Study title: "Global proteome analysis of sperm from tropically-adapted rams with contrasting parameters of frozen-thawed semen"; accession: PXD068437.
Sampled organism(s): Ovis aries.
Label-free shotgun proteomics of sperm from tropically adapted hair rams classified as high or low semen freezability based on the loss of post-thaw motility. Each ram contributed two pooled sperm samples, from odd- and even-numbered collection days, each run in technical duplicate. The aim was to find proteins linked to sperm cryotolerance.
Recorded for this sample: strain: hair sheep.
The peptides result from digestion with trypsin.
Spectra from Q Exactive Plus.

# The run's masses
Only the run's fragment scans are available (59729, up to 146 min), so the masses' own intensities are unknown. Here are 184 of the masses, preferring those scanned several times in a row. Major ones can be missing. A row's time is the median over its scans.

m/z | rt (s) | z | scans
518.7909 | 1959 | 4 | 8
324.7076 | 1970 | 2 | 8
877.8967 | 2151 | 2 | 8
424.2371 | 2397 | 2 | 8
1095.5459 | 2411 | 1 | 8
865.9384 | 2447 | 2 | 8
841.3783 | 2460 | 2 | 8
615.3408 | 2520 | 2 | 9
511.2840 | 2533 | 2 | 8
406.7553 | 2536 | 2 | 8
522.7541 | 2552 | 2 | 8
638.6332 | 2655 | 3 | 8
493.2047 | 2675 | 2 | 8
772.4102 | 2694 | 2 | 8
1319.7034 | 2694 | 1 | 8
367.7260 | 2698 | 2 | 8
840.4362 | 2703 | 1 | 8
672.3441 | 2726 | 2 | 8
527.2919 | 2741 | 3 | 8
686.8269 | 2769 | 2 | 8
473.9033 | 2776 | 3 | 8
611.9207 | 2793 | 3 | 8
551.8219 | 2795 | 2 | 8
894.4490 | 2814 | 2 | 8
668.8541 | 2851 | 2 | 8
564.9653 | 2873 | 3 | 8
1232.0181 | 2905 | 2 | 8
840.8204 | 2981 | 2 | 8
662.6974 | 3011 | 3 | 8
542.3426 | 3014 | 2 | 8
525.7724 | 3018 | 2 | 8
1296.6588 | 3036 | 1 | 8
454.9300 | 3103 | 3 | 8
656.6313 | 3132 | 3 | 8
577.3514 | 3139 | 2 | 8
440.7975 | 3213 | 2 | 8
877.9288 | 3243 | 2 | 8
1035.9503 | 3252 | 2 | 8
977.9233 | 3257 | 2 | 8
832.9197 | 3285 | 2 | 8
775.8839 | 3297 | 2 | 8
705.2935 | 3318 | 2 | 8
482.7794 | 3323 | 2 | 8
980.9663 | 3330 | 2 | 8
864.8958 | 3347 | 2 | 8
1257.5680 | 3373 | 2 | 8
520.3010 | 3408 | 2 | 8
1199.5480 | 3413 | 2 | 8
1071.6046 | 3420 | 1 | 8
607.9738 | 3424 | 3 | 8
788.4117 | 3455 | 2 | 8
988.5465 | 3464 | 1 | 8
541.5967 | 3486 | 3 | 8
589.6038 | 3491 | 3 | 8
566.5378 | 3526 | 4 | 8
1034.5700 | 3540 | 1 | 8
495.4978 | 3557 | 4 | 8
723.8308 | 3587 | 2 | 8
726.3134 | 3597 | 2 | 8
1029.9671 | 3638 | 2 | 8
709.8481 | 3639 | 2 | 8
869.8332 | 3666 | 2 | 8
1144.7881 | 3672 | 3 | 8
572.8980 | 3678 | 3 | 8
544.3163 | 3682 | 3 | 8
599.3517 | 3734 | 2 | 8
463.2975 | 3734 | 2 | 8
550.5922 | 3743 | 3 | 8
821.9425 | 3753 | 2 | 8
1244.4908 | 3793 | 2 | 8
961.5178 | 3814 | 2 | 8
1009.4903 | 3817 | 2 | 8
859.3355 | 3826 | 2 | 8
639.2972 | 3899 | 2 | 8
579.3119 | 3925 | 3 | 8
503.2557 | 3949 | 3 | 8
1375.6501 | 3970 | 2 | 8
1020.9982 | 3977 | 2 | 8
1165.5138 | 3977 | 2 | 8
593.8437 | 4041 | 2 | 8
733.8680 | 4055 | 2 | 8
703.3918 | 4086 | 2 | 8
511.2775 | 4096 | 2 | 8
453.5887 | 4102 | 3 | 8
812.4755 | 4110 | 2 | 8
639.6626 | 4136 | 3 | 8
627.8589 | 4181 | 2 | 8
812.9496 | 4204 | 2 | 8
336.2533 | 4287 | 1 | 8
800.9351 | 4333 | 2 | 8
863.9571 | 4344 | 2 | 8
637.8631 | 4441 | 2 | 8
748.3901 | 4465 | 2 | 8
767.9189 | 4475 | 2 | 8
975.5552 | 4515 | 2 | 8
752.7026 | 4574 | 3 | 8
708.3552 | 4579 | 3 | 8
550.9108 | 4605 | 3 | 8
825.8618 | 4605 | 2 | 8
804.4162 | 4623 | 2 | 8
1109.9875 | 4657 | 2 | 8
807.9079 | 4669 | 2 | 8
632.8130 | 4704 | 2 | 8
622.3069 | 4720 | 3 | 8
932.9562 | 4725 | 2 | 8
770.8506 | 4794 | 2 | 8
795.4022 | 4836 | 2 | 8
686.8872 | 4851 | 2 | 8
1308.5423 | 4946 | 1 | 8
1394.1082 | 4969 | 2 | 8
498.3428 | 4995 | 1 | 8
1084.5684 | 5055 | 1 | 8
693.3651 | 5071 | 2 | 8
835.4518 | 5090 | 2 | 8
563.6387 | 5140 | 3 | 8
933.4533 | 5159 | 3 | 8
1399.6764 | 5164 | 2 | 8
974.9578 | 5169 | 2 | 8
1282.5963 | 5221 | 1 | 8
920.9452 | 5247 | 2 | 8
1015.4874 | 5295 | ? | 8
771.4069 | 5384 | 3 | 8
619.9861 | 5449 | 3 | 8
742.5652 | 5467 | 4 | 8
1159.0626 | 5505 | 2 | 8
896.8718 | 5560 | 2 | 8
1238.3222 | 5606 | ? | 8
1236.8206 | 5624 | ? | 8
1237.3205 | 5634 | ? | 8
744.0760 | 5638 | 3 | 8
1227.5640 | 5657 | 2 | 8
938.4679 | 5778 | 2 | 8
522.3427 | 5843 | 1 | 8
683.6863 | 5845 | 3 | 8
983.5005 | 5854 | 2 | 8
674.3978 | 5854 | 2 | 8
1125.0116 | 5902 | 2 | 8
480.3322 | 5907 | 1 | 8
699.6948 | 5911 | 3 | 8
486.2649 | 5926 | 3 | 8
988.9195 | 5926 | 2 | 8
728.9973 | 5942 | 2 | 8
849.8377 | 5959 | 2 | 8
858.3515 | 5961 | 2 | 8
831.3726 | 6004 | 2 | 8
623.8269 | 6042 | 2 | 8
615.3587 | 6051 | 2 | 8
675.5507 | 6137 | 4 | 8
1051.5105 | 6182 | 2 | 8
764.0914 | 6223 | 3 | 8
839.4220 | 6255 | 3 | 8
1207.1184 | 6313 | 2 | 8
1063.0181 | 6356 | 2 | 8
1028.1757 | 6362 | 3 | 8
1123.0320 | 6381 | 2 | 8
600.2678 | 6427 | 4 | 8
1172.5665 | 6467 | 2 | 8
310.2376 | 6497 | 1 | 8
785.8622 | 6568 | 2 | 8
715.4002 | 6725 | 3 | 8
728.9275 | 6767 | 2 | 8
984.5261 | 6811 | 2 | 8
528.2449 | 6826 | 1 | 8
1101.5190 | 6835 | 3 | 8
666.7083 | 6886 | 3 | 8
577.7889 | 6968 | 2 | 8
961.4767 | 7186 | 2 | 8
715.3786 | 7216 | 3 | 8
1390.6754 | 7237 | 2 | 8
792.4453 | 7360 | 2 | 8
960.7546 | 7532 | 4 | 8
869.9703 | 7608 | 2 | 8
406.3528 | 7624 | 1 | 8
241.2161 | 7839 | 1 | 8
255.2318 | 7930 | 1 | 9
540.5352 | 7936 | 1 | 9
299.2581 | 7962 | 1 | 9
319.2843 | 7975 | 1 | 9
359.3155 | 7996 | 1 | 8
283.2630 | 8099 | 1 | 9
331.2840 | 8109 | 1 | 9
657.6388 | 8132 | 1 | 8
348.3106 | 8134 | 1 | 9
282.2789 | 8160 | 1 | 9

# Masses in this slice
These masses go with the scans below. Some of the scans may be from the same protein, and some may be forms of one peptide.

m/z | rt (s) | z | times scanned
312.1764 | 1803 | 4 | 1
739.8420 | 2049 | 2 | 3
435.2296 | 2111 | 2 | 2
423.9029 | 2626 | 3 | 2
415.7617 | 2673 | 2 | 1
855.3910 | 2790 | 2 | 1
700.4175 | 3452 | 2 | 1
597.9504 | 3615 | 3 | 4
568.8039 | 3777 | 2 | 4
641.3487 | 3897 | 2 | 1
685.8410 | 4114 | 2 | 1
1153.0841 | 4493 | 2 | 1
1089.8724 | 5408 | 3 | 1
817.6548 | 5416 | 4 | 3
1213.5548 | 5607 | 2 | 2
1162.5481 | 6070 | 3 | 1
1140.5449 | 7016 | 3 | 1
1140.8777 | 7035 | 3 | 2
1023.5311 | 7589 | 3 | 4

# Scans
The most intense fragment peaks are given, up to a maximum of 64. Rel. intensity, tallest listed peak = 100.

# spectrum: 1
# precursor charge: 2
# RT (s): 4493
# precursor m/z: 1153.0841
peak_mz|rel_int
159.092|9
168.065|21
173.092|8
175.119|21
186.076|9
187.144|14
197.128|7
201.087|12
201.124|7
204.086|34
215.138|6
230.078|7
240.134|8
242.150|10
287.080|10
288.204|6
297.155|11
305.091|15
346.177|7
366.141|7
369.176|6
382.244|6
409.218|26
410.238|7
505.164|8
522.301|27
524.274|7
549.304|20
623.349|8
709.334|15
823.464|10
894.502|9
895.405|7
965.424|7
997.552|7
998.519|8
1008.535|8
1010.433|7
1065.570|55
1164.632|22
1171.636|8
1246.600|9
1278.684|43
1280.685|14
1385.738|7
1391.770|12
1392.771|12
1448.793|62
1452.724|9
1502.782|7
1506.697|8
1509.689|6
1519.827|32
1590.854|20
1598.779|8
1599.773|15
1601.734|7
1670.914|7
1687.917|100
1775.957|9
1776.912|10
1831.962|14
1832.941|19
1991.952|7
Explained peaks: y_1+ (175.119), y_3+ (409.218), y_4+ (522.301), y_7+ (823.464), y_8+ (894.502), y_9+ (1008.535), y_10+ (1065.570), y_11+ (1164.632), y_12+ (1278.684), y_13+ (1391.770), y_14+ (1448.793), y_15+ (1519.827), y_16+ (1590.854), y_17+ (1687.917), y_19+ (1831.962), b_2+ (201.087), y_15-NH3+ (1502.782), a_2+ (173.092), internal TV (201.124), internal PAA (240.134), internal AGL (242.150), internal C(cam)GS-H2O (287.080), internal PAAG (297.155), internal C(cam)GS (305.091), internal PAAGL (410.238), y_13+ iso1 (1392.771)
Best candidate: EAIC(cam)GSPAAGLNVGNATTVIFSR (0.99)
Source protein: Cilia and flagella associated protein 52 (CFAP52, A0AC11C9A8)

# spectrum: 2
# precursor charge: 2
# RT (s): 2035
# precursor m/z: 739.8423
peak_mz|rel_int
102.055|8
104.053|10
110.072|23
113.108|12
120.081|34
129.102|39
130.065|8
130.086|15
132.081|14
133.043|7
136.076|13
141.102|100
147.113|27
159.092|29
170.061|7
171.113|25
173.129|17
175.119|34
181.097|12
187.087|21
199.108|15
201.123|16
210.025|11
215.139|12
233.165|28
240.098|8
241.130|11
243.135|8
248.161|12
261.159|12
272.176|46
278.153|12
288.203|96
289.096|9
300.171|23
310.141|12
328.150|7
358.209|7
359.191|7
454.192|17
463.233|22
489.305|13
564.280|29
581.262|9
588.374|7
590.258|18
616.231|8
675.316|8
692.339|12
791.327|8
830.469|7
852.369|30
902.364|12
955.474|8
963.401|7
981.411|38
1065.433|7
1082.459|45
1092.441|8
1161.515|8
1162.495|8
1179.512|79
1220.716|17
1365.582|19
Explained peaks: y_1+ (147.113), y_2+ (278.153), y_4+ (463.233), y_5+ (564.280), y_6+ (692.339), y_7+ (852.369), y_8+ (981.411), y_9+ (1082.459), y_10+ (1179.512), y_10++ (590.258), y_11+ (1365.582), b_2+ (300.171), y_1-H2O+ (129.102), y_1-NH3+ (130.086), y_6-NH3+ (675.316), y_8-H2O+ (963.401), y_9-NH3+ (1065.433), y_10-NH3+ (1162.495), a_2+ (272.176), internal PTE-H2O (310.141), internal PTE (328.150), imm. E (102.055), imm. M (104.053), imm. C(cam) (133.043), imm. W (159.092)
Best candidate: IWPTEC(cam)QTGQMK (0.99)
Source protein: Cilia and flagella associated protein 52 (CFAP52, A0AC11C9A8)

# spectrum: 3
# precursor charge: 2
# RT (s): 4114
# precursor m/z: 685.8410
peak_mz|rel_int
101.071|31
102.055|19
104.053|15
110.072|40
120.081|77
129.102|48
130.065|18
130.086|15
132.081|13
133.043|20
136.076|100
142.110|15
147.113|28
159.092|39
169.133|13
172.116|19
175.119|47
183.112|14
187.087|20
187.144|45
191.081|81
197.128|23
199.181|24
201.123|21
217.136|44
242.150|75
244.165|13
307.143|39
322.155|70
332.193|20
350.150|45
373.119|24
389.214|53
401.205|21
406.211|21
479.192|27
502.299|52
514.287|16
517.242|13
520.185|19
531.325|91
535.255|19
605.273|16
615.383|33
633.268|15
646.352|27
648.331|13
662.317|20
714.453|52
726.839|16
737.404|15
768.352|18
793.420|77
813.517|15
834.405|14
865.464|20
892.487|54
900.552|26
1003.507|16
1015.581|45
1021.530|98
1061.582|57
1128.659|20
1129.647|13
Explained peaks: y_1+ (175.119), y_5+ (531.325), y_6+ (646.352), y_7+ (793.420), y_8+ (892.487), y_9+ (1021.530), b_2+ (350.150), b_3+ (479.192), a_2+ (322.155), imm. E (102.055), imm. F (120.081), imm. Y (136.076), imm. W (159.092)
Best candidate: YWEVFDGSVIR (0.99)
Source protein: Cilia and flagella associated protein 52 (CFAP52, A0AC11C9A8)

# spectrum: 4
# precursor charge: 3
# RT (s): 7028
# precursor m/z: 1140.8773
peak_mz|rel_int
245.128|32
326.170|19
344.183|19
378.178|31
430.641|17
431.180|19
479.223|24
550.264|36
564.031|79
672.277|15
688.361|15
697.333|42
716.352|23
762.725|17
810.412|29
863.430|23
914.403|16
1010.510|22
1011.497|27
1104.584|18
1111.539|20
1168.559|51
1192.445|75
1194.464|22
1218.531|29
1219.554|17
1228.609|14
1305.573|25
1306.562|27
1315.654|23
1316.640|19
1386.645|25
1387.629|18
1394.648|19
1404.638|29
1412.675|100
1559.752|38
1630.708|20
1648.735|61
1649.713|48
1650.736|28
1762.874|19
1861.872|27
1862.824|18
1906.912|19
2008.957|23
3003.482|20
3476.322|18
Explained peaks: y_3+ (378.178), y_4+ (479.223), y_5+ (550.264), y_6+ (697.333), y_7+ (810.412), y_9+ (1010.510), y_10+ (1111.539), y_11+ (1168.559), y_12+ (1315.654), y_13+ (1412.675), y_14+ (1559.752), b_3+ (344.183), b_10+ (1218.531), b_11+ (1305.573), b_12+ (1404.638), b_14+ (1648.735), b_3-H2O+ (326.170), b_12-H2O+ (1386.645), b_14-H2O+ (1630.708), internal FP (245.128)
Best candidate: ETLITSC(cam)HFESVEDIVFPFGTAELFATC(cam)AK isolated at M+1 (0.99)
Source protein: Cilia and flagella associated protein 52 (CFAP52, A0AC11C9A8)

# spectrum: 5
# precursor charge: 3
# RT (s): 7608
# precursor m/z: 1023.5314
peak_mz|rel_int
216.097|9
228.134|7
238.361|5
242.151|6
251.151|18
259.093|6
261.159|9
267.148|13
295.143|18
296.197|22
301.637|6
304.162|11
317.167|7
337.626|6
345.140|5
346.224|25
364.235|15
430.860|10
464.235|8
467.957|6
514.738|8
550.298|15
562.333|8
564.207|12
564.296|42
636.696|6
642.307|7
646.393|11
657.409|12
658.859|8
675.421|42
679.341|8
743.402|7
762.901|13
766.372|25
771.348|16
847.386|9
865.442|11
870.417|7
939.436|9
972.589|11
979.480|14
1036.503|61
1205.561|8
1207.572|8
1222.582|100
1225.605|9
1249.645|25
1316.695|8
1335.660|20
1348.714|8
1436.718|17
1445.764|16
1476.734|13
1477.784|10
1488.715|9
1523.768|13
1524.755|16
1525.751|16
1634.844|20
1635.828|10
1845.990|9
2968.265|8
Explained peaks: y_2+ (304.162), y_4+ (550.298), y_5+ (679.341), y_6+ (766.372), y_7+ (865.442), y_8+ (979.480), y_9+ (1036.503), y_10+ (1222.582), y_11+ (1335.660), y_12+ (1436.718), y_13+ (1523.768), b_2+ (251.151), b_3+ (364.235), b_5+ (562.333), b_6+ (675.421), b_9+ (972.589), b_12++ (658.859), b_13+ (1445.764), b_17+ (1845.990), y_10-NH3+ (1205.561), b_3-H2O+ (346.224), b_6-H2O+ (657.409), internal SQ (216.097), internal EE (259.093), internal SQE (345.140), internal PSLSQE (642.307)
Best candidate: HLLPTLPSLSQEEVSTIWGNVSEFVER isolated at M+1 (0.99)
Source protein: Coiled-coil domain containing 81 (CCDC81, A0AC11CYF0)

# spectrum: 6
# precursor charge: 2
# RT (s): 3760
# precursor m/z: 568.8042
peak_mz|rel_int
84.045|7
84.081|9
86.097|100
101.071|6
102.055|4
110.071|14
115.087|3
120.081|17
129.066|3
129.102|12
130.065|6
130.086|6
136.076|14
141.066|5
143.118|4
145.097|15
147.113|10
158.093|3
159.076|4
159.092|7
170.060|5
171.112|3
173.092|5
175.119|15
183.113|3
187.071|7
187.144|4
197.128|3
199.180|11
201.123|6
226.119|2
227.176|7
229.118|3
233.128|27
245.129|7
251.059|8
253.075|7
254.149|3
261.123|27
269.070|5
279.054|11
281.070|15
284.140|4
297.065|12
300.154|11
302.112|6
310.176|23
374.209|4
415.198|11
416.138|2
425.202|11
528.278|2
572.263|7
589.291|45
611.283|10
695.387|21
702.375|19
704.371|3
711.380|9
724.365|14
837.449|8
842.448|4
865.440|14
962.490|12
Explained peaks: y_1+ (147.113), y_2+ (310.176), y_3+ (425.202), y_4+ (611.283), y_5+ (724.365), y_6+ (837.449), b_2+ (187.071), b_3+ (300.154), y_1-H2O+ (129.102), y_1-NH3+ (130.086), a_2+ (159.076), internal LWD (415.198), internal ILWD (528.278), imm. K-NH3 (84.081), imm. L/I (86.097), imm. Y (136.076), imm. W (159.092)
Best candidate: ADIILWDYK (0.99)
Source protein: Cilia and flagella associated protein 52 (CFAP52, A0AC11C9A8)

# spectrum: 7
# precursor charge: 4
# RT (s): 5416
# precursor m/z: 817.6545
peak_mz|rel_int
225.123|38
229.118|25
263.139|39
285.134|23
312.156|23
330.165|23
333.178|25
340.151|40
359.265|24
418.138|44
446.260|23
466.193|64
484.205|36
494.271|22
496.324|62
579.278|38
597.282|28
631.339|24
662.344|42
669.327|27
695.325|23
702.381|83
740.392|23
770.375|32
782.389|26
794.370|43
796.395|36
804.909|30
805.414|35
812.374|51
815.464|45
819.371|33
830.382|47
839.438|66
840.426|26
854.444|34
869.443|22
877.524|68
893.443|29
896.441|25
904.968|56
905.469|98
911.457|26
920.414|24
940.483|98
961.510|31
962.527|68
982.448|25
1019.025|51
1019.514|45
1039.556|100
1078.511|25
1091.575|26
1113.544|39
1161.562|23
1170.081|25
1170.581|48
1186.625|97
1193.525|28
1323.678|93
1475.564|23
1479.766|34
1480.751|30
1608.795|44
Explained peaks: y_3+ (359.265), y_4+ (496.324), y_8+ (839.438), y_9+ (940.483), y_10+ (1039.556), y_11+ (1186.625), y_12+ (1323.678), y_12++ (662.344), y_14+ (1479.766), y_14++ (740.392), y_15++ (804.909), y_16++ (854.444), y_17++ (904.968), y_18++ (961.510), y_19++ (1019.025), y_22++ (1170.081), b_9+ (830.382), y_15-NH3++ (796.395), y_22-NH3++ (1161.562), b_2-H2O+ (225.123), b_3-H2O+ (340.151), b_5-H2O+ (484.205), b_6-H2O+ (597.282), b_9-H2O+ (812.374), a_3+ (330.165), internal LD (229.118), internal HF (285.134), internal NGMD (418.138), y_15++ iso1 (805.414), y_17++ iso1 (905.469), y_22++ iso1 (1170.581)
Best candidate: ELDGSLSGAVNGMDITVEGVHFVTGGNDHLVK (0.90)
Source protein: Cilia and flagella associated protein 52 (CFAP52, A0AC11C9A8)
Likely also present: QC(cam)WSLEHC(cam)NFEFIANALGEK/3 at m/z 818.37, with y_3+ (333.178), y_4+ (446.260), y_6+ (631.339), y_7+ (702.381), y_8+ (815.464), y_9+ (962.527), y_10+ (1091.575)

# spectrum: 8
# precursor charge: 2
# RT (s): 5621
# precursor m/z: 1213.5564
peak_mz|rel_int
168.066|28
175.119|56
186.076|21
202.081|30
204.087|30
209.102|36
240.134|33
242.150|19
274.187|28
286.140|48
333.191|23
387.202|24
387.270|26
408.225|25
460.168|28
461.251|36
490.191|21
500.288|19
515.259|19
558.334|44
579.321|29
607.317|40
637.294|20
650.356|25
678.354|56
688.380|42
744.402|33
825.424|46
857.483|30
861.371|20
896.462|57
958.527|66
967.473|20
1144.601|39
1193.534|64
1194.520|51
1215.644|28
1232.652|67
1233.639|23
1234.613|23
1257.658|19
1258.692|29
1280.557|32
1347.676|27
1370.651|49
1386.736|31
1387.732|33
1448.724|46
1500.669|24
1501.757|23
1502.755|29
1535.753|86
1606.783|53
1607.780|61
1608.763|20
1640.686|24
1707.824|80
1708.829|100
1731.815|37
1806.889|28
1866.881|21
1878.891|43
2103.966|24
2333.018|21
Explained peaks: y_1+ (175.119), y_2+ (274.187), y_3+ (387.270), y_5+ (688.380), y_10+ (1232.652), y_11+ (1347.676), y_12+ (1448.724), y_13+ (1535.753), y_14+ (1606.783), y_15+ (1707.824), y_16+ (1806.889), b_2+ (202.081), b_4+ (460.168), y_14+ iso1 (1607.780), y_15+ iso1 (1708.829)
Best candidate: SNEEC(cam)VTASTDGTC(cam)IIWDLVR (0.99)
Source protein: Cilia and flagella associated protein 52 (CFAP52, A0AC11C9A8)

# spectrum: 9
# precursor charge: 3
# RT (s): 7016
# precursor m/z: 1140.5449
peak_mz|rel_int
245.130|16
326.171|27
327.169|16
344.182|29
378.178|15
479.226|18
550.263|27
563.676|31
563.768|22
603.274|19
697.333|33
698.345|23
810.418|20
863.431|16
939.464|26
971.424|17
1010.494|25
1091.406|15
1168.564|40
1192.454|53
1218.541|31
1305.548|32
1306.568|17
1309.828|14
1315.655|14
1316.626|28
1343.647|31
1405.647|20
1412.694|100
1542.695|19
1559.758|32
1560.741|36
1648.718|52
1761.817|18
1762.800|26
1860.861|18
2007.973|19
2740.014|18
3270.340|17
Explained peaks: y_3+ (378.178), y_4+ (479.226), y_5+ (550.263), y_6+ (697.333), y_7+ (810.418), y_8+ (939.464), y_9+ (1010.494), y_11+ (1168.564), y_12+ (1315.655), y_13+ (1412.694), y_14+ (1559.758), b_3+ (344.182), b_10+ (1218.541), b_14+ (1648.718), b_15+ (1761.817), b_16+ (1860.861), b_17+ (2007.973), y_13-NH3++ (698.345), b_3-H2O+ (326.171), internal FP (245.130), internal PFGTAE (603.274)
Best candidate: ETLITSC(cam)HFESVEDIVFPFGTAELFATC(cam)AK (0.99)
Source protein: Cilia and flagella associated protein 52 (CFAP52, A0AC11C9A8)

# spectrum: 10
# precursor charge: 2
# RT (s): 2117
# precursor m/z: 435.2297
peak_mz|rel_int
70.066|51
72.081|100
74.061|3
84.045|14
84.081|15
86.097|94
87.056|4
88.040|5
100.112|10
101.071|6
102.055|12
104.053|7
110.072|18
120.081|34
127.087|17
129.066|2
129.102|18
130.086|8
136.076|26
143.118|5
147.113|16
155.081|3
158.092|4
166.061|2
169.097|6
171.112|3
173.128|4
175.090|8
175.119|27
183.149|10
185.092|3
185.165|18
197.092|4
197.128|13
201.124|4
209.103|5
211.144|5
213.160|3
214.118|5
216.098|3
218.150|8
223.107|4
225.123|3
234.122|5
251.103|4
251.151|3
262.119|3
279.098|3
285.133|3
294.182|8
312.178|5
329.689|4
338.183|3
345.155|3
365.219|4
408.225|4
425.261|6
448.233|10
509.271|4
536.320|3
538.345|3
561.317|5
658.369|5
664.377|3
Explained peaks: y_1+ (147.113), y_2+ (294.182), y_3+ (408.225), y_4+ (509.271), b_2+ (214.118), y_1-H2O+ (129.102), y_1-NH3+ (130.086), b_2-NH3+ (197.092), imm. V (72.081), imm. T (74.061), imm. K-NH3 (84.081), imm. N (87.056), imm. F (120.081)
Best candidate: VNFTNFK (0.99)
Source protein: Cilia and flagella associated protein 52 (CFAP52, A0AC11C9A8)

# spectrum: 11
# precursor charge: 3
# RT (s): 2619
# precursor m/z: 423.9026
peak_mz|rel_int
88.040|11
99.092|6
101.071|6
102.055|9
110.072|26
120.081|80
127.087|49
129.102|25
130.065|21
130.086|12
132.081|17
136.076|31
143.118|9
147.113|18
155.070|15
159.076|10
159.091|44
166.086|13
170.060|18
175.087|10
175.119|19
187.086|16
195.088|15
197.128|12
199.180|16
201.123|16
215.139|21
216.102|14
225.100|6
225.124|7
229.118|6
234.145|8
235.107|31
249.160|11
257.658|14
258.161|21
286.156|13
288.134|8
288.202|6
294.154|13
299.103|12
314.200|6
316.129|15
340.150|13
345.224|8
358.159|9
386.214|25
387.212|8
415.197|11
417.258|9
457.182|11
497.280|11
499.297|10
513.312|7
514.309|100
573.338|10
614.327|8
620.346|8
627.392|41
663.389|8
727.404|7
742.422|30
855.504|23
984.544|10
Explained peaks: y_1+ (147.113), y_3+ (417.258), y_4+ (514.309), y_4++ (257.658), y_5+ (627.392), y_5++ (314.200), y_6+ (742.422), y_7+ (855.504), y_8+ (984.544), b_2+ (286.156), b_3+ (415.197), y_1-H2O+ (129.102), y_1-NH3+ (130.086), y_4-NH3+ (497.280), a_2+ (258.161), internal ELD-H2O (340.150), internal ELD (358.159), imm. D (88.040), imm. E (102.055), imm. W (159.091)
Best candidate: VWELDLPNRK (0.99)
Source protein: Cilia and flagella associated protein 52 (CFAP52, A0AC11C9A8)

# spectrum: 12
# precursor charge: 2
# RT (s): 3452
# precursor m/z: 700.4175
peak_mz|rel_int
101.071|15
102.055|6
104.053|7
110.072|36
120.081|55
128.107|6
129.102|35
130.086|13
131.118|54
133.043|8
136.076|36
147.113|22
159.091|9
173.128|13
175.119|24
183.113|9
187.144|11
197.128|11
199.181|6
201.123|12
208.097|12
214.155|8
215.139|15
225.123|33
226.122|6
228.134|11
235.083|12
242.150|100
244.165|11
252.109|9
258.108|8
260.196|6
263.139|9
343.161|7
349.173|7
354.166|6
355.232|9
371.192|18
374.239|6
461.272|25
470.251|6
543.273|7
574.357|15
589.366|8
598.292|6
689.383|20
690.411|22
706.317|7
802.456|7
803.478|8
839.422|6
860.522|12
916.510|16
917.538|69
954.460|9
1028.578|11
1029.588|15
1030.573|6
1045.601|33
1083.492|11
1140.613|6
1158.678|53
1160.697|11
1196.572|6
Explained peaks: y_1+ (175.119), y_5+ (589.366), y_6+ (690.411), y_8+ (860.522), y_9+ (917.538), y_10+ (1045.601), y_11+ (1158.678), b_2+ (242.150), b_3+ (355.232), y_10-NH3+ (1028.578), b_2-NH3+ (225.123), a_2+ (214.155), internal GGI (228.134), imm. Q (101.071)
Best candidate: IQLQGGITSITLR (0.99)
Source protein: Cilia and flagella associated protein 52 (CFAP52, A0AC11C9A8)
Likely also present: LQELNIDISNIK/2 at m/z 700.39, with y_1+ (147.113), y_2+ (260.196), b_3+ (371.192), y_3+ (374.239), y_4+ (461.272), y_5+ (574.357), y_6+ (689.383), y_8+ (916.510), y_9+ (1029.588)

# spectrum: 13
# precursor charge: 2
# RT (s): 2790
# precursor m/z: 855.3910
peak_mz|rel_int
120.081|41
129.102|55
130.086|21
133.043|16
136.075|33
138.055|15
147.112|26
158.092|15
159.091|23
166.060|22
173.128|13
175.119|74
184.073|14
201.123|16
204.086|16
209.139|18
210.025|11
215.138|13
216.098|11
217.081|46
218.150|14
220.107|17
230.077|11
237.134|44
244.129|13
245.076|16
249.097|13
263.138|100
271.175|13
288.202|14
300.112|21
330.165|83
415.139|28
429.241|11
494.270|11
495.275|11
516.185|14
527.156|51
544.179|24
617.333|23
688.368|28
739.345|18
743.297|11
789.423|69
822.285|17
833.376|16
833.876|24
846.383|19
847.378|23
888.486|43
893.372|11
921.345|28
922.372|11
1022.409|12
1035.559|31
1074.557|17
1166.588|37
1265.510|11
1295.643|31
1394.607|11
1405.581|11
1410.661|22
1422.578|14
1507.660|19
Explained peaks: y_1+ (175.119), y_2+ (288.202), y_6+ (617.333), y_7+ (688.368), y_8+ (789.423), y_9+ (888.486), y_10+ (1035.559), y_11+ (1166.588), y_12+ (1295.643), y_13+ (1410.661), b_2+ (300.112), b_3+ (415.139), b_4+ (544.179), b_6+ (822.285), b_7+ (921.345), b_8+ (1022.409), b_13+ (1422.578), y_1-NH3+ (158.092), y_2-NH3+ (271.175), y_4-NH3+ (429.241), b_4-NH3+ (527.156), a_4+ (516.185), precursor-H2O++ (846.383), internal VT-CO (173.128), internal VT (201.123), internal TI (215.138), internal DE-CO (217.081), internal DE (245.076), imm. F (120.081)
Best candidate: C(pyrocam)RDEMFVTAGNGTIR (0.75)
Source protein: Cilia and flagella associated protein 52 (CFAP52, A0AC11C9A8), if the peptide is right

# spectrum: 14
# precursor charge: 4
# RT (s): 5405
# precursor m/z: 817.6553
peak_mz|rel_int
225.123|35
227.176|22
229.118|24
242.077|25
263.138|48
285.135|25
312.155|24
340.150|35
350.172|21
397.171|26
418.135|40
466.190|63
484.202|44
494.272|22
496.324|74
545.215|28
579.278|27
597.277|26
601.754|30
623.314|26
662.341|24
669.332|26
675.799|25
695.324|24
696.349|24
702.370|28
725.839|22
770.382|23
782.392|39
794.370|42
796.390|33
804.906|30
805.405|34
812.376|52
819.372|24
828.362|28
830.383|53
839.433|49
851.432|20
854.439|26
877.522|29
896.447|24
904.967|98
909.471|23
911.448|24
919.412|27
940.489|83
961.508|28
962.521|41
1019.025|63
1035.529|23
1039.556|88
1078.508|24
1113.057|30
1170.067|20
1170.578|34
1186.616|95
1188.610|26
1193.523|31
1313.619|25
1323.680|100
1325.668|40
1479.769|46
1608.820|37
Same precursor as scan 7 and at about the same time. Shared peaks include that scan's y_12++, y_14+, y_15++, y_16++, y_17++, y_18++, y_19++ and y_22++.
Explained peaks: y_4+ (496.324), y_8+ (839.433), y_9+ (940.489), y_10+ (1039.556), y_11+ (1186.616), y_12+ (1323.680), y_12++ (662.341), y_14+ (1479.769), y_15+ (1608.820), y_15++ (804.906), y_16++ (854.439), y_17++ (904.967), y_18++ (961.508), y_19++ (1019.025), y_21++ (1113.057), y_22++ (1170.067), b_9+ (830.383), y_15-NH3++ (796.390), y_17-NH3++ (896.447), b_2-H2O+ (225.123), b_3-H2O+ (340.150), b_4-H2O+ (397.171), b_5-H2O+ (484.202), b_6-H2O+ (597.277), b_9-H2O+ (812.376), b_10-H2O+ (911.448), internal LD (229.118), internal HF (285.135), internal NGMD (418.135), y_15++ iso1 (805.405), y_22++ iso1 (1170.578)
Best candidate: ELDGSLSGAVNGMDITVEGVHFVTGGNDHLVK (0.90)
Source protein: Cilia and flagella associated protein 52 (CFAP52, A0AC11C9A8)

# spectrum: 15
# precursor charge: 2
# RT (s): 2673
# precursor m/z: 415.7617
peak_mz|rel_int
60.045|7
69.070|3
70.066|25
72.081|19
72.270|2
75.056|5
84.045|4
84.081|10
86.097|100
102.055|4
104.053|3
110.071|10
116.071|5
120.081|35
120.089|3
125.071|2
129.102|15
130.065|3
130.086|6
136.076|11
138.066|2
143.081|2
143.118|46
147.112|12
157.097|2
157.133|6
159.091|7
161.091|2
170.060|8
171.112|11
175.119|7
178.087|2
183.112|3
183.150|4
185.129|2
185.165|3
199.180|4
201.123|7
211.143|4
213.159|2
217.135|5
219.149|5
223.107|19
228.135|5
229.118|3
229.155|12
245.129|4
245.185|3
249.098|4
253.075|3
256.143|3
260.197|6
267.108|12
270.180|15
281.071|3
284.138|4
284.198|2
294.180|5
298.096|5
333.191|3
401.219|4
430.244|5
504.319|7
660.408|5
Explained peaks: y_1+ (147.112), y_2+ (260.197), y_4+ (504.319), y_6+ (660.408), b_2+ (171.112), b_3+ (228.135), y_1-H2O+ (129.102), y_1-NH3+ (130.086), a_2+ (143.118), internal IGV (270.180), internal GVLM (401.219), imm. V (72.081), imm. K-NH3 (84.081), imm. L/I (86.097), imm. M (104.053)
Best candidate: GIGVLMIK (0.98)
Source protein: Coiled-coil domain containing 81 (CCDC81, A0AC11CYF0)

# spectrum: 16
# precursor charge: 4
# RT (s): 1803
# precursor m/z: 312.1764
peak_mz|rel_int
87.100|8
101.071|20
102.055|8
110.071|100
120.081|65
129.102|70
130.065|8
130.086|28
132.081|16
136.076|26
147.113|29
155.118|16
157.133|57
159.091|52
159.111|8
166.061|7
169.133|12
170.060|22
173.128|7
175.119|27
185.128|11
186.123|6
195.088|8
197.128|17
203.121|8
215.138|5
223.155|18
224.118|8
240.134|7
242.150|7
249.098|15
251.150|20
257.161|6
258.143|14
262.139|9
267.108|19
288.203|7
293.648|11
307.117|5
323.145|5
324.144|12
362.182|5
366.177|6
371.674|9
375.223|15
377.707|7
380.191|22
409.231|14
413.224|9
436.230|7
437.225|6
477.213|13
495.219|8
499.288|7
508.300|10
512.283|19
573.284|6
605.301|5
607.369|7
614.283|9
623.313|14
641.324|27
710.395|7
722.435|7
Explained peaks: y_1+ (147.113), y_6+ (710.395), y_1-H2O+ (129.102), y_1-NH3+ (130.086), y_2-H2O+ (257.161), y_2-NH3+ (258.143), y_4-NH3+ (499.288), internal GHQ (323.145), internal IGHQ (436.230), imm. Q (101.071), imm. H (110.071), imm. W (159.091)
Best candidate: VWHIGHQIQK (0.60)
Source protein: Cilia and flagella associated protein 52 (CFAP52, A0AC11C9A8), if the peptide is right

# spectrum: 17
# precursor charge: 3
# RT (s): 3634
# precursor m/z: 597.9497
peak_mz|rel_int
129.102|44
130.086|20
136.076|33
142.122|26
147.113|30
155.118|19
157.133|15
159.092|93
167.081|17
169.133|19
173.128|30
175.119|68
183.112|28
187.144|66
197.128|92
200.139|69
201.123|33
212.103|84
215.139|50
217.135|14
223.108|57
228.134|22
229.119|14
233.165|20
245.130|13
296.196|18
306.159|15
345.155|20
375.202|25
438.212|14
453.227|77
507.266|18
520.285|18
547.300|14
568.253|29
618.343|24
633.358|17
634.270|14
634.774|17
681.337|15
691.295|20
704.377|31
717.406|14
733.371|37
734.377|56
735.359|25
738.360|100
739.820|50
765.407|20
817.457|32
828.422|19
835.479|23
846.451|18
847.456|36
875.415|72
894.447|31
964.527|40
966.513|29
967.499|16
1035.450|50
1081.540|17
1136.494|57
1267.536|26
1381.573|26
Explained peaks: y_1+ (175.119), y_2+ (306.159), y_3+ (453.227), y_4+ (568.253), y_5+ (681.337), y_6+ (738.360), y_7+ (875.415), y_7++ (438.212), y_8+ (1035.450), y_9+ (1136.494), y_10+ (1267.536), y_10++ (634.270), y_11+ (1381.573), y_11++ (691.295), y_12++ (739.820), b_2+ (215.139), b_2-H2O+ (197.128), b_3-H2O+ (296.196), a_2+ (187.144), y_10++ iso1 (634.774)
Best candidate: ITVPNMTC(cam)HGIDFMR (0.99)
Source protein: Cilia and flagella associated protein 52 (CFAP52, A0AC11C9A8)

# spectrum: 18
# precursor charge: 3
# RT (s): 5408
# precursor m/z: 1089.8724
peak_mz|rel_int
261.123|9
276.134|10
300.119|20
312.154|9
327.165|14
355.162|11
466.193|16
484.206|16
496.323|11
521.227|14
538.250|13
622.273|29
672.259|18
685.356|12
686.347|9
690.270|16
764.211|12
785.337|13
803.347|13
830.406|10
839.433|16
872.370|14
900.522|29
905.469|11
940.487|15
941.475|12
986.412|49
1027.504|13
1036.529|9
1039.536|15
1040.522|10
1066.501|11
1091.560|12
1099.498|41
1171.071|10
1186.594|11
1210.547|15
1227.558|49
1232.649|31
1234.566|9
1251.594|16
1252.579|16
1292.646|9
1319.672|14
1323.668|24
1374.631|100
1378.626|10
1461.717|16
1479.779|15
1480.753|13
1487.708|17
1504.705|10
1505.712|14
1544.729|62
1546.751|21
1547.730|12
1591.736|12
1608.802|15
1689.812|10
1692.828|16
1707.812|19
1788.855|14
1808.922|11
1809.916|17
The same neutral mass as scan 14, in a different charge state and at about the same time. Recurring here: scan 14's y_4+, y_8+, y_9+, y_10+, y_12+, y_14+ and y_15+.
Explained peaks: y_4+ (496.323), y_8+ (839.433), y_9+ (940.487), y_10+ (1039.536), y_12+ (1323.668), y_14+ (1479.779), y_15+ (1608.802), y_17+ (1808.922), b_18+ (1788.855), y_30-NH3++ (1504.705), b_5-H2O+ (484.206), y_17+ iso1 (1809.916)
Best candidate: ELDGSLSGAVNGMDITVEGVHFVTGGNDHLVK (0.90)
Source protein: Cilia and flagella associated protein 52 (CFAP52, A0AC11C9A8)

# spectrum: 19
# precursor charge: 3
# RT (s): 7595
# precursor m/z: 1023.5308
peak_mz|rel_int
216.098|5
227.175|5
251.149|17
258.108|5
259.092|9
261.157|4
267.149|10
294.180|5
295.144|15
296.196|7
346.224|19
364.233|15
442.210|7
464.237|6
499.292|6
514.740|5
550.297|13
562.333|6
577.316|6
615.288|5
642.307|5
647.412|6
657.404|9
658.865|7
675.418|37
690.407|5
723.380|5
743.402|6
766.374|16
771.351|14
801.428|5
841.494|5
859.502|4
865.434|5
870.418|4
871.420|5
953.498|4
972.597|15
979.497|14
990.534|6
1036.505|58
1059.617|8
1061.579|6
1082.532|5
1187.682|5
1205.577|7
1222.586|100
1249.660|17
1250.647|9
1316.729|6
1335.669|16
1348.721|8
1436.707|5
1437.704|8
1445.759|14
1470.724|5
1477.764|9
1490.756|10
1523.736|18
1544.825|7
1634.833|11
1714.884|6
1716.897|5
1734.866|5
Explained peaks: y_4+ (550.297), y_6+ (766.374), y_7+ (865.434), y_8+ (979.497), y_9+ (1036.505), y_10+ (1222.586), y_11+ (1335.669), y_12+ (1436.707), y_13+ (1523.736), b_2+ (251.149), b_3+ (364.233), b_5+ (562.333), b_6+ (675.418), b_8+ (859.502), b_9+ (972.597), b_10+ (1059.617), b_11+ (1187.682), b_12+ (1316.729), b_12++ (658.865), b_13+ (1445.759), b_13++ (723.380), b_14+ (1544.825), b_3-H2O+ (346.224), b_6-H2O+ (657.404), b_8-H2O+ (841.494), b_16-H2O+ (1714.884), b_23-H2O++ (1250.647), internal SQ (216.098), internal LL (227.175), internal QE (258.108), internal EE (259.092), internal PSLSQE (642.307), y_12+ iso1 (1437.704)
Best candidate: HLLPTLPSLSQEEVSTIWGNVSEFVER isolated at M+1 (0.99)
Source protein: Coiled-coil domain containing 81 (CCDC81, A0AC11CYF0)

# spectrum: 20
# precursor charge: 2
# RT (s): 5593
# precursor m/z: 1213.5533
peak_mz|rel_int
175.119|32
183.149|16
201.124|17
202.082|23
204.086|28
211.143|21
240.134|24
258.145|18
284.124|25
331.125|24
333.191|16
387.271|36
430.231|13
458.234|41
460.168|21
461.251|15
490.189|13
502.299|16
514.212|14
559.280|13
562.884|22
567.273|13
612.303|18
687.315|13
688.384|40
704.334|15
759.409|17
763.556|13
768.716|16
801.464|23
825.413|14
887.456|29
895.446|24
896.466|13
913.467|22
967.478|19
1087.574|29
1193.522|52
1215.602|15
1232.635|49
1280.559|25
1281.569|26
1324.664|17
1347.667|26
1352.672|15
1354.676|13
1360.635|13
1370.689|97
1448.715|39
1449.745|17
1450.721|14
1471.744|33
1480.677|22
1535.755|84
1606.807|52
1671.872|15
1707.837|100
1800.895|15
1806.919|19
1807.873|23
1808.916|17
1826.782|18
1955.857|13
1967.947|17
Same precursor as scan 8 and at about the same time. The peaks in common include scan 8's y_5+, y_10+, y_11+, y_12+, y_13+, y_14+, y_15+ and y_16+.
Explained peaks: y_1+ (175.119), y_3+ (387.271), y_4+ (502.299), y_5+ (688.384), y_6+ (801.464), y_10+ (1232.635), y_11+ (1347.667), y_12+ (1448.715), y_13+ (1535.755), y_14+ (1606.807), y_15+ (1707.837), y_16+ (1806.919), b_2+ (202.082), b_3+ (331.125), b_4+ (460.168), y_16-NH3++ (895.446)
Best candidate: SNEEC(cam)VTASTDGTC(cam)IIWDLVR (0.99)
Source protein: Cilia and flagella associated protein 52 (CFAP52, A0AC11C9A8)

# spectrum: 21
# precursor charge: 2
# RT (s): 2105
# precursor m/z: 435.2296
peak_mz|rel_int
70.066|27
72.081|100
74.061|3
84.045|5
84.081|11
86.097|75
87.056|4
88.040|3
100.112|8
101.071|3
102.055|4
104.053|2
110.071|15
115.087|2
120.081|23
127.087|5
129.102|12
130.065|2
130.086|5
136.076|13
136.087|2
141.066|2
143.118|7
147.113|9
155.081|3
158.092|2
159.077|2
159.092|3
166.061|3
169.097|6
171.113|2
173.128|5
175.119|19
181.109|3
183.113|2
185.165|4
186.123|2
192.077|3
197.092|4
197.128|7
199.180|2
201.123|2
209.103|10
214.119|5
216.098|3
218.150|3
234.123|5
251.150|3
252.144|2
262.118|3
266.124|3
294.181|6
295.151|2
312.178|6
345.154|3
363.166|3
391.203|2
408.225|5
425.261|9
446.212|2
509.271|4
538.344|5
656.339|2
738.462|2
Same precursor as scan 10 and at about the same time. Recurring here: that scan's b_2+, y_1+, y_2+, y_3+ and y_4+.
Explained peaks: y_1+ (147.113), y_2+ (294.181), y_3+ (408.225), y_4+ (509.271), y_5+ (656.339), b_2+ (214.119), y_1-H2O+ (129.102), y_1-NH3+ (130.086), b_2-NH3+ (197.092), a_2+ (186.123), internal NFT-H2O (345.154), internal NFT (363.166), imm. V (72.081), imm. T (74.061), imm. K-NH3 (84.081), imm. N (87.056), imm. F (120.081)
Best candidate: VNFTNFK (0.99)
Source protein: Cilia and flagella associated protein 52 (CFAP52, A0AC11C9A8)

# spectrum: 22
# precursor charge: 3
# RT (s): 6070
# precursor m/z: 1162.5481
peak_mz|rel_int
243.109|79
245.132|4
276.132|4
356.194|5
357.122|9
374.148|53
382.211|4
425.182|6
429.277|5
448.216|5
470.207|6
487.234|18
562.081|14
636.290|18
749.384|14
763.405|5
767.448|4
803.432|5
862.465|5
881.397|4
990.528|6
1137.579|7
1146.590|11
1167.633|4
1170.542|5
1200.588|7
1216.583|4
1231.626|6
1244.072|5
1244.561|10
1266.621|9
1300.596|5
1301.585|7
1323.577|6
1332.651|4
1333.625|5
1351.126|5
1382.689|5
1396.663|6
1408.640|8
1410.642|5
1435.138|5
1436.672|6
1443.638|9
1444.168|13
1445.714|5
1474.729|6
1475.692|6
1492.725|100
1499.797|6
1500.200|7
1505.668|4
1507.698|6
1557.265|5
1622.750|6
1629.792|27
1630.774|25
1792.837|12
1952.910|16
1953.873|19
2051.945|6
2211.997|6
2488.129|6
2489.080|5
Explained peaks: y_4+ (448.216), y_6+ (636.290), y_7+ (749.384), y_8+ (862.465), y_9+ (990.528), y_10+ (1137.579), y_11+ (1266.621), y_13+ (1492.725), y_14+ (1629.792), y_15+ (1792.837), y_16+ (1952.910), y_17+ (2051.945), y_18+ (2211.997), y_19++ (1170.542), y_20++ (1244.072), y_21++ (1300.596), y_22++ (1351.126), y_24++ (1443.638), y_25++ (1500.200), b_2+ (243.109), b_3+ (374.148), b_4+ (487.234), b_10+ (1146.590), y_13-H2O+ (1474.729), y_13-NH3+ (1475.692), y_24-NH3++ (1435.138), b_3-NH3+ (357.122), b_4-NH3+ (470.207), internal MI (245.132), internal FQ (276.132)
Best candidate: NQMILANTLFQC(cam)VC(cam)YHPEEFQIITSGTDR (0.99)
Source protein: Cilia and flagella associated protein 52 (CFAP52, A0AC11C9A8)

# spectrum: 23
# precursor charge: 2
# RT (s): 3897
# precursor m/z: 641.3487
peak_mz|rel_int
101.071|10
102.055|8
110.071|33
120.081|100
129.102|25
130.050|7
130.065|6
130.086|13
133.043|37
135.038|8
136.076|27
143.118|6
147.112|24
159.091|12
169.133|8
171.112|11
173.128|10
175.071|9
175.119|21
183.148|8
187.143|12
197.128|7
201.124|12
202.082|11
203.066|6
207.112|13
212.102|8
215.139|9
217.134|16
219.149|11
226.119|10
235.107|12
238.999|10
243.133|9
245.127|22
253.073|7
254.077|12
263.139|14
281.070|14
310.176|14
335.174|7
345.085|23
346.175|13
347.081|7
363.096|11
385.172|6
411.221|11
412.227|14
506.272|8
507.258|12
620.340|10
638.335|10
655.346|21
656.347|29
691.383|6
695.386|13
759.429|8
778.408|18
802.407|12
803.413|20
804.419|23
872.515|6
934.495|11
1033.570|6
Explained peaks: y_1+ (147.112), y_4+ (507.258), y_5+ (620.340), y_6+ (691.383), y_7+ (778.408), y_9+ (934.495), b_2+ (235.107), y_1-H2O+ (129.102), y_1-NH3+ (130.086), a_2+ (207.112), imm. F (120.081), imm. C(cam) (133.043)
Best candidate: FSLGVSAISC(cam)LK (0.99)
Source protein: Cilia and flagella associated protein 52 (CFAP52, A0AC11C9A8)

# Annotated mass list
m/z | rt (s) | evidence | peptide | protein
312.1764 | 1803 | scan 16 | VWHIGHQIQK (uncertain) | CFAP52, if the peptide is right
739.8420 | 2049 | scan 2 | IWPTEC(cam)QTGQMK | CFAP52
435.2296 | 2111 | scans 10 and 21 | VNFTNFK | CFAP52
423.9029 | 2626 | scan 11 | VWELDLPNRK | CFAP52
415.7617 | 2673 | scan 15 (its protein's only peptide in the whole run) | GIGVLMIK | CCDC81 (rests on one peptide)
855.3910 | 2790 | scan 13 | C(pyrocam)RDEMFVTAGNGTIR (uncertain) | CFAP52, if the peptide is right
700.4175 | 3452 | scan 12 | IQLQGGITSITLR | CFAP52
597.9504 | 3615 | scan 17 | ITVPNMTC(cam)HGIDFMR | CFAP52
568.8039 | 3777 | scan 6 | ADIILWDYK | CFAP52
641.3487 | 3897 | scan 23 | FSLGVSAISC(cam)LK | CFAP52
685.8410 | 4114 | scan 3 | YWEVFDGSVIR | CFAP52
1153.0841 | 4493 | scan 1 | EAIC(cam)GSPAAGLNVGNATTVIFSR | CFAP52
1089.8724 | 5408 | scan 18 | ELDGSLSGAVNGMDITVEGVHFVTGGNDHLVK | CFAP52
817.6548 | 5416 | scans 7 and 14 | ELDGSLSGAVNGMDITVEGVHFVTGGNDHLVK | CFAP52
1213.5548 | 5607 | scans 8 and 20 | SNEEC(cam)VTASTDGTC(cam)IIWDLVR | CFAP52
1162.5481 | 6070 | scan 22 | NQMILANTLFQC(cam)VC(cam)YHPEEFQIITSGTDR | CFAP52
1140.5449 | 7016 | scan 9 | ETLITSC(cam)HFESVEDIVFPFGTAELFATC(cam)AK | CFAP52
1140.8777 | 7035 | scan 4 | ETLITSC(cam)HFESVEDIVFPFGTAELFATC(cam)AK isolated at M+1 | CFAP52
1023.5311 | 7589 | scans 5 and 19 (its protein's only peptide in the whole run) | HLLPTLPSLSQEEVSTIWGNVSEFVER isolated at M+1 | CCDC81 (rests on one peptide)

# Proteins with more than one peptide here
- Scans 1, 2, 3, 4, 6, 7, 8, 9, 10, 11, 12, 14, 17, 18, 20, 21, 22 and 23: 13 peptides of Cilia and flagella associated protein 52 (CFAP52, A0AC11C9A8). These scans cover residues 95-103, 150-172, 188-209, 253-264, 291-303, 321-357, 374-388, 476-496, 500-528 and 532-574 of its 624 residues. Scans 13 and 16 may belong here too.
- Scans 5, 15 and 19: 2 peptides of Coiled-coil domain containing 81 (CCDC81, A0AC11CYF0). These scans cover residues 15-41 and 150-157 of its 654 residues.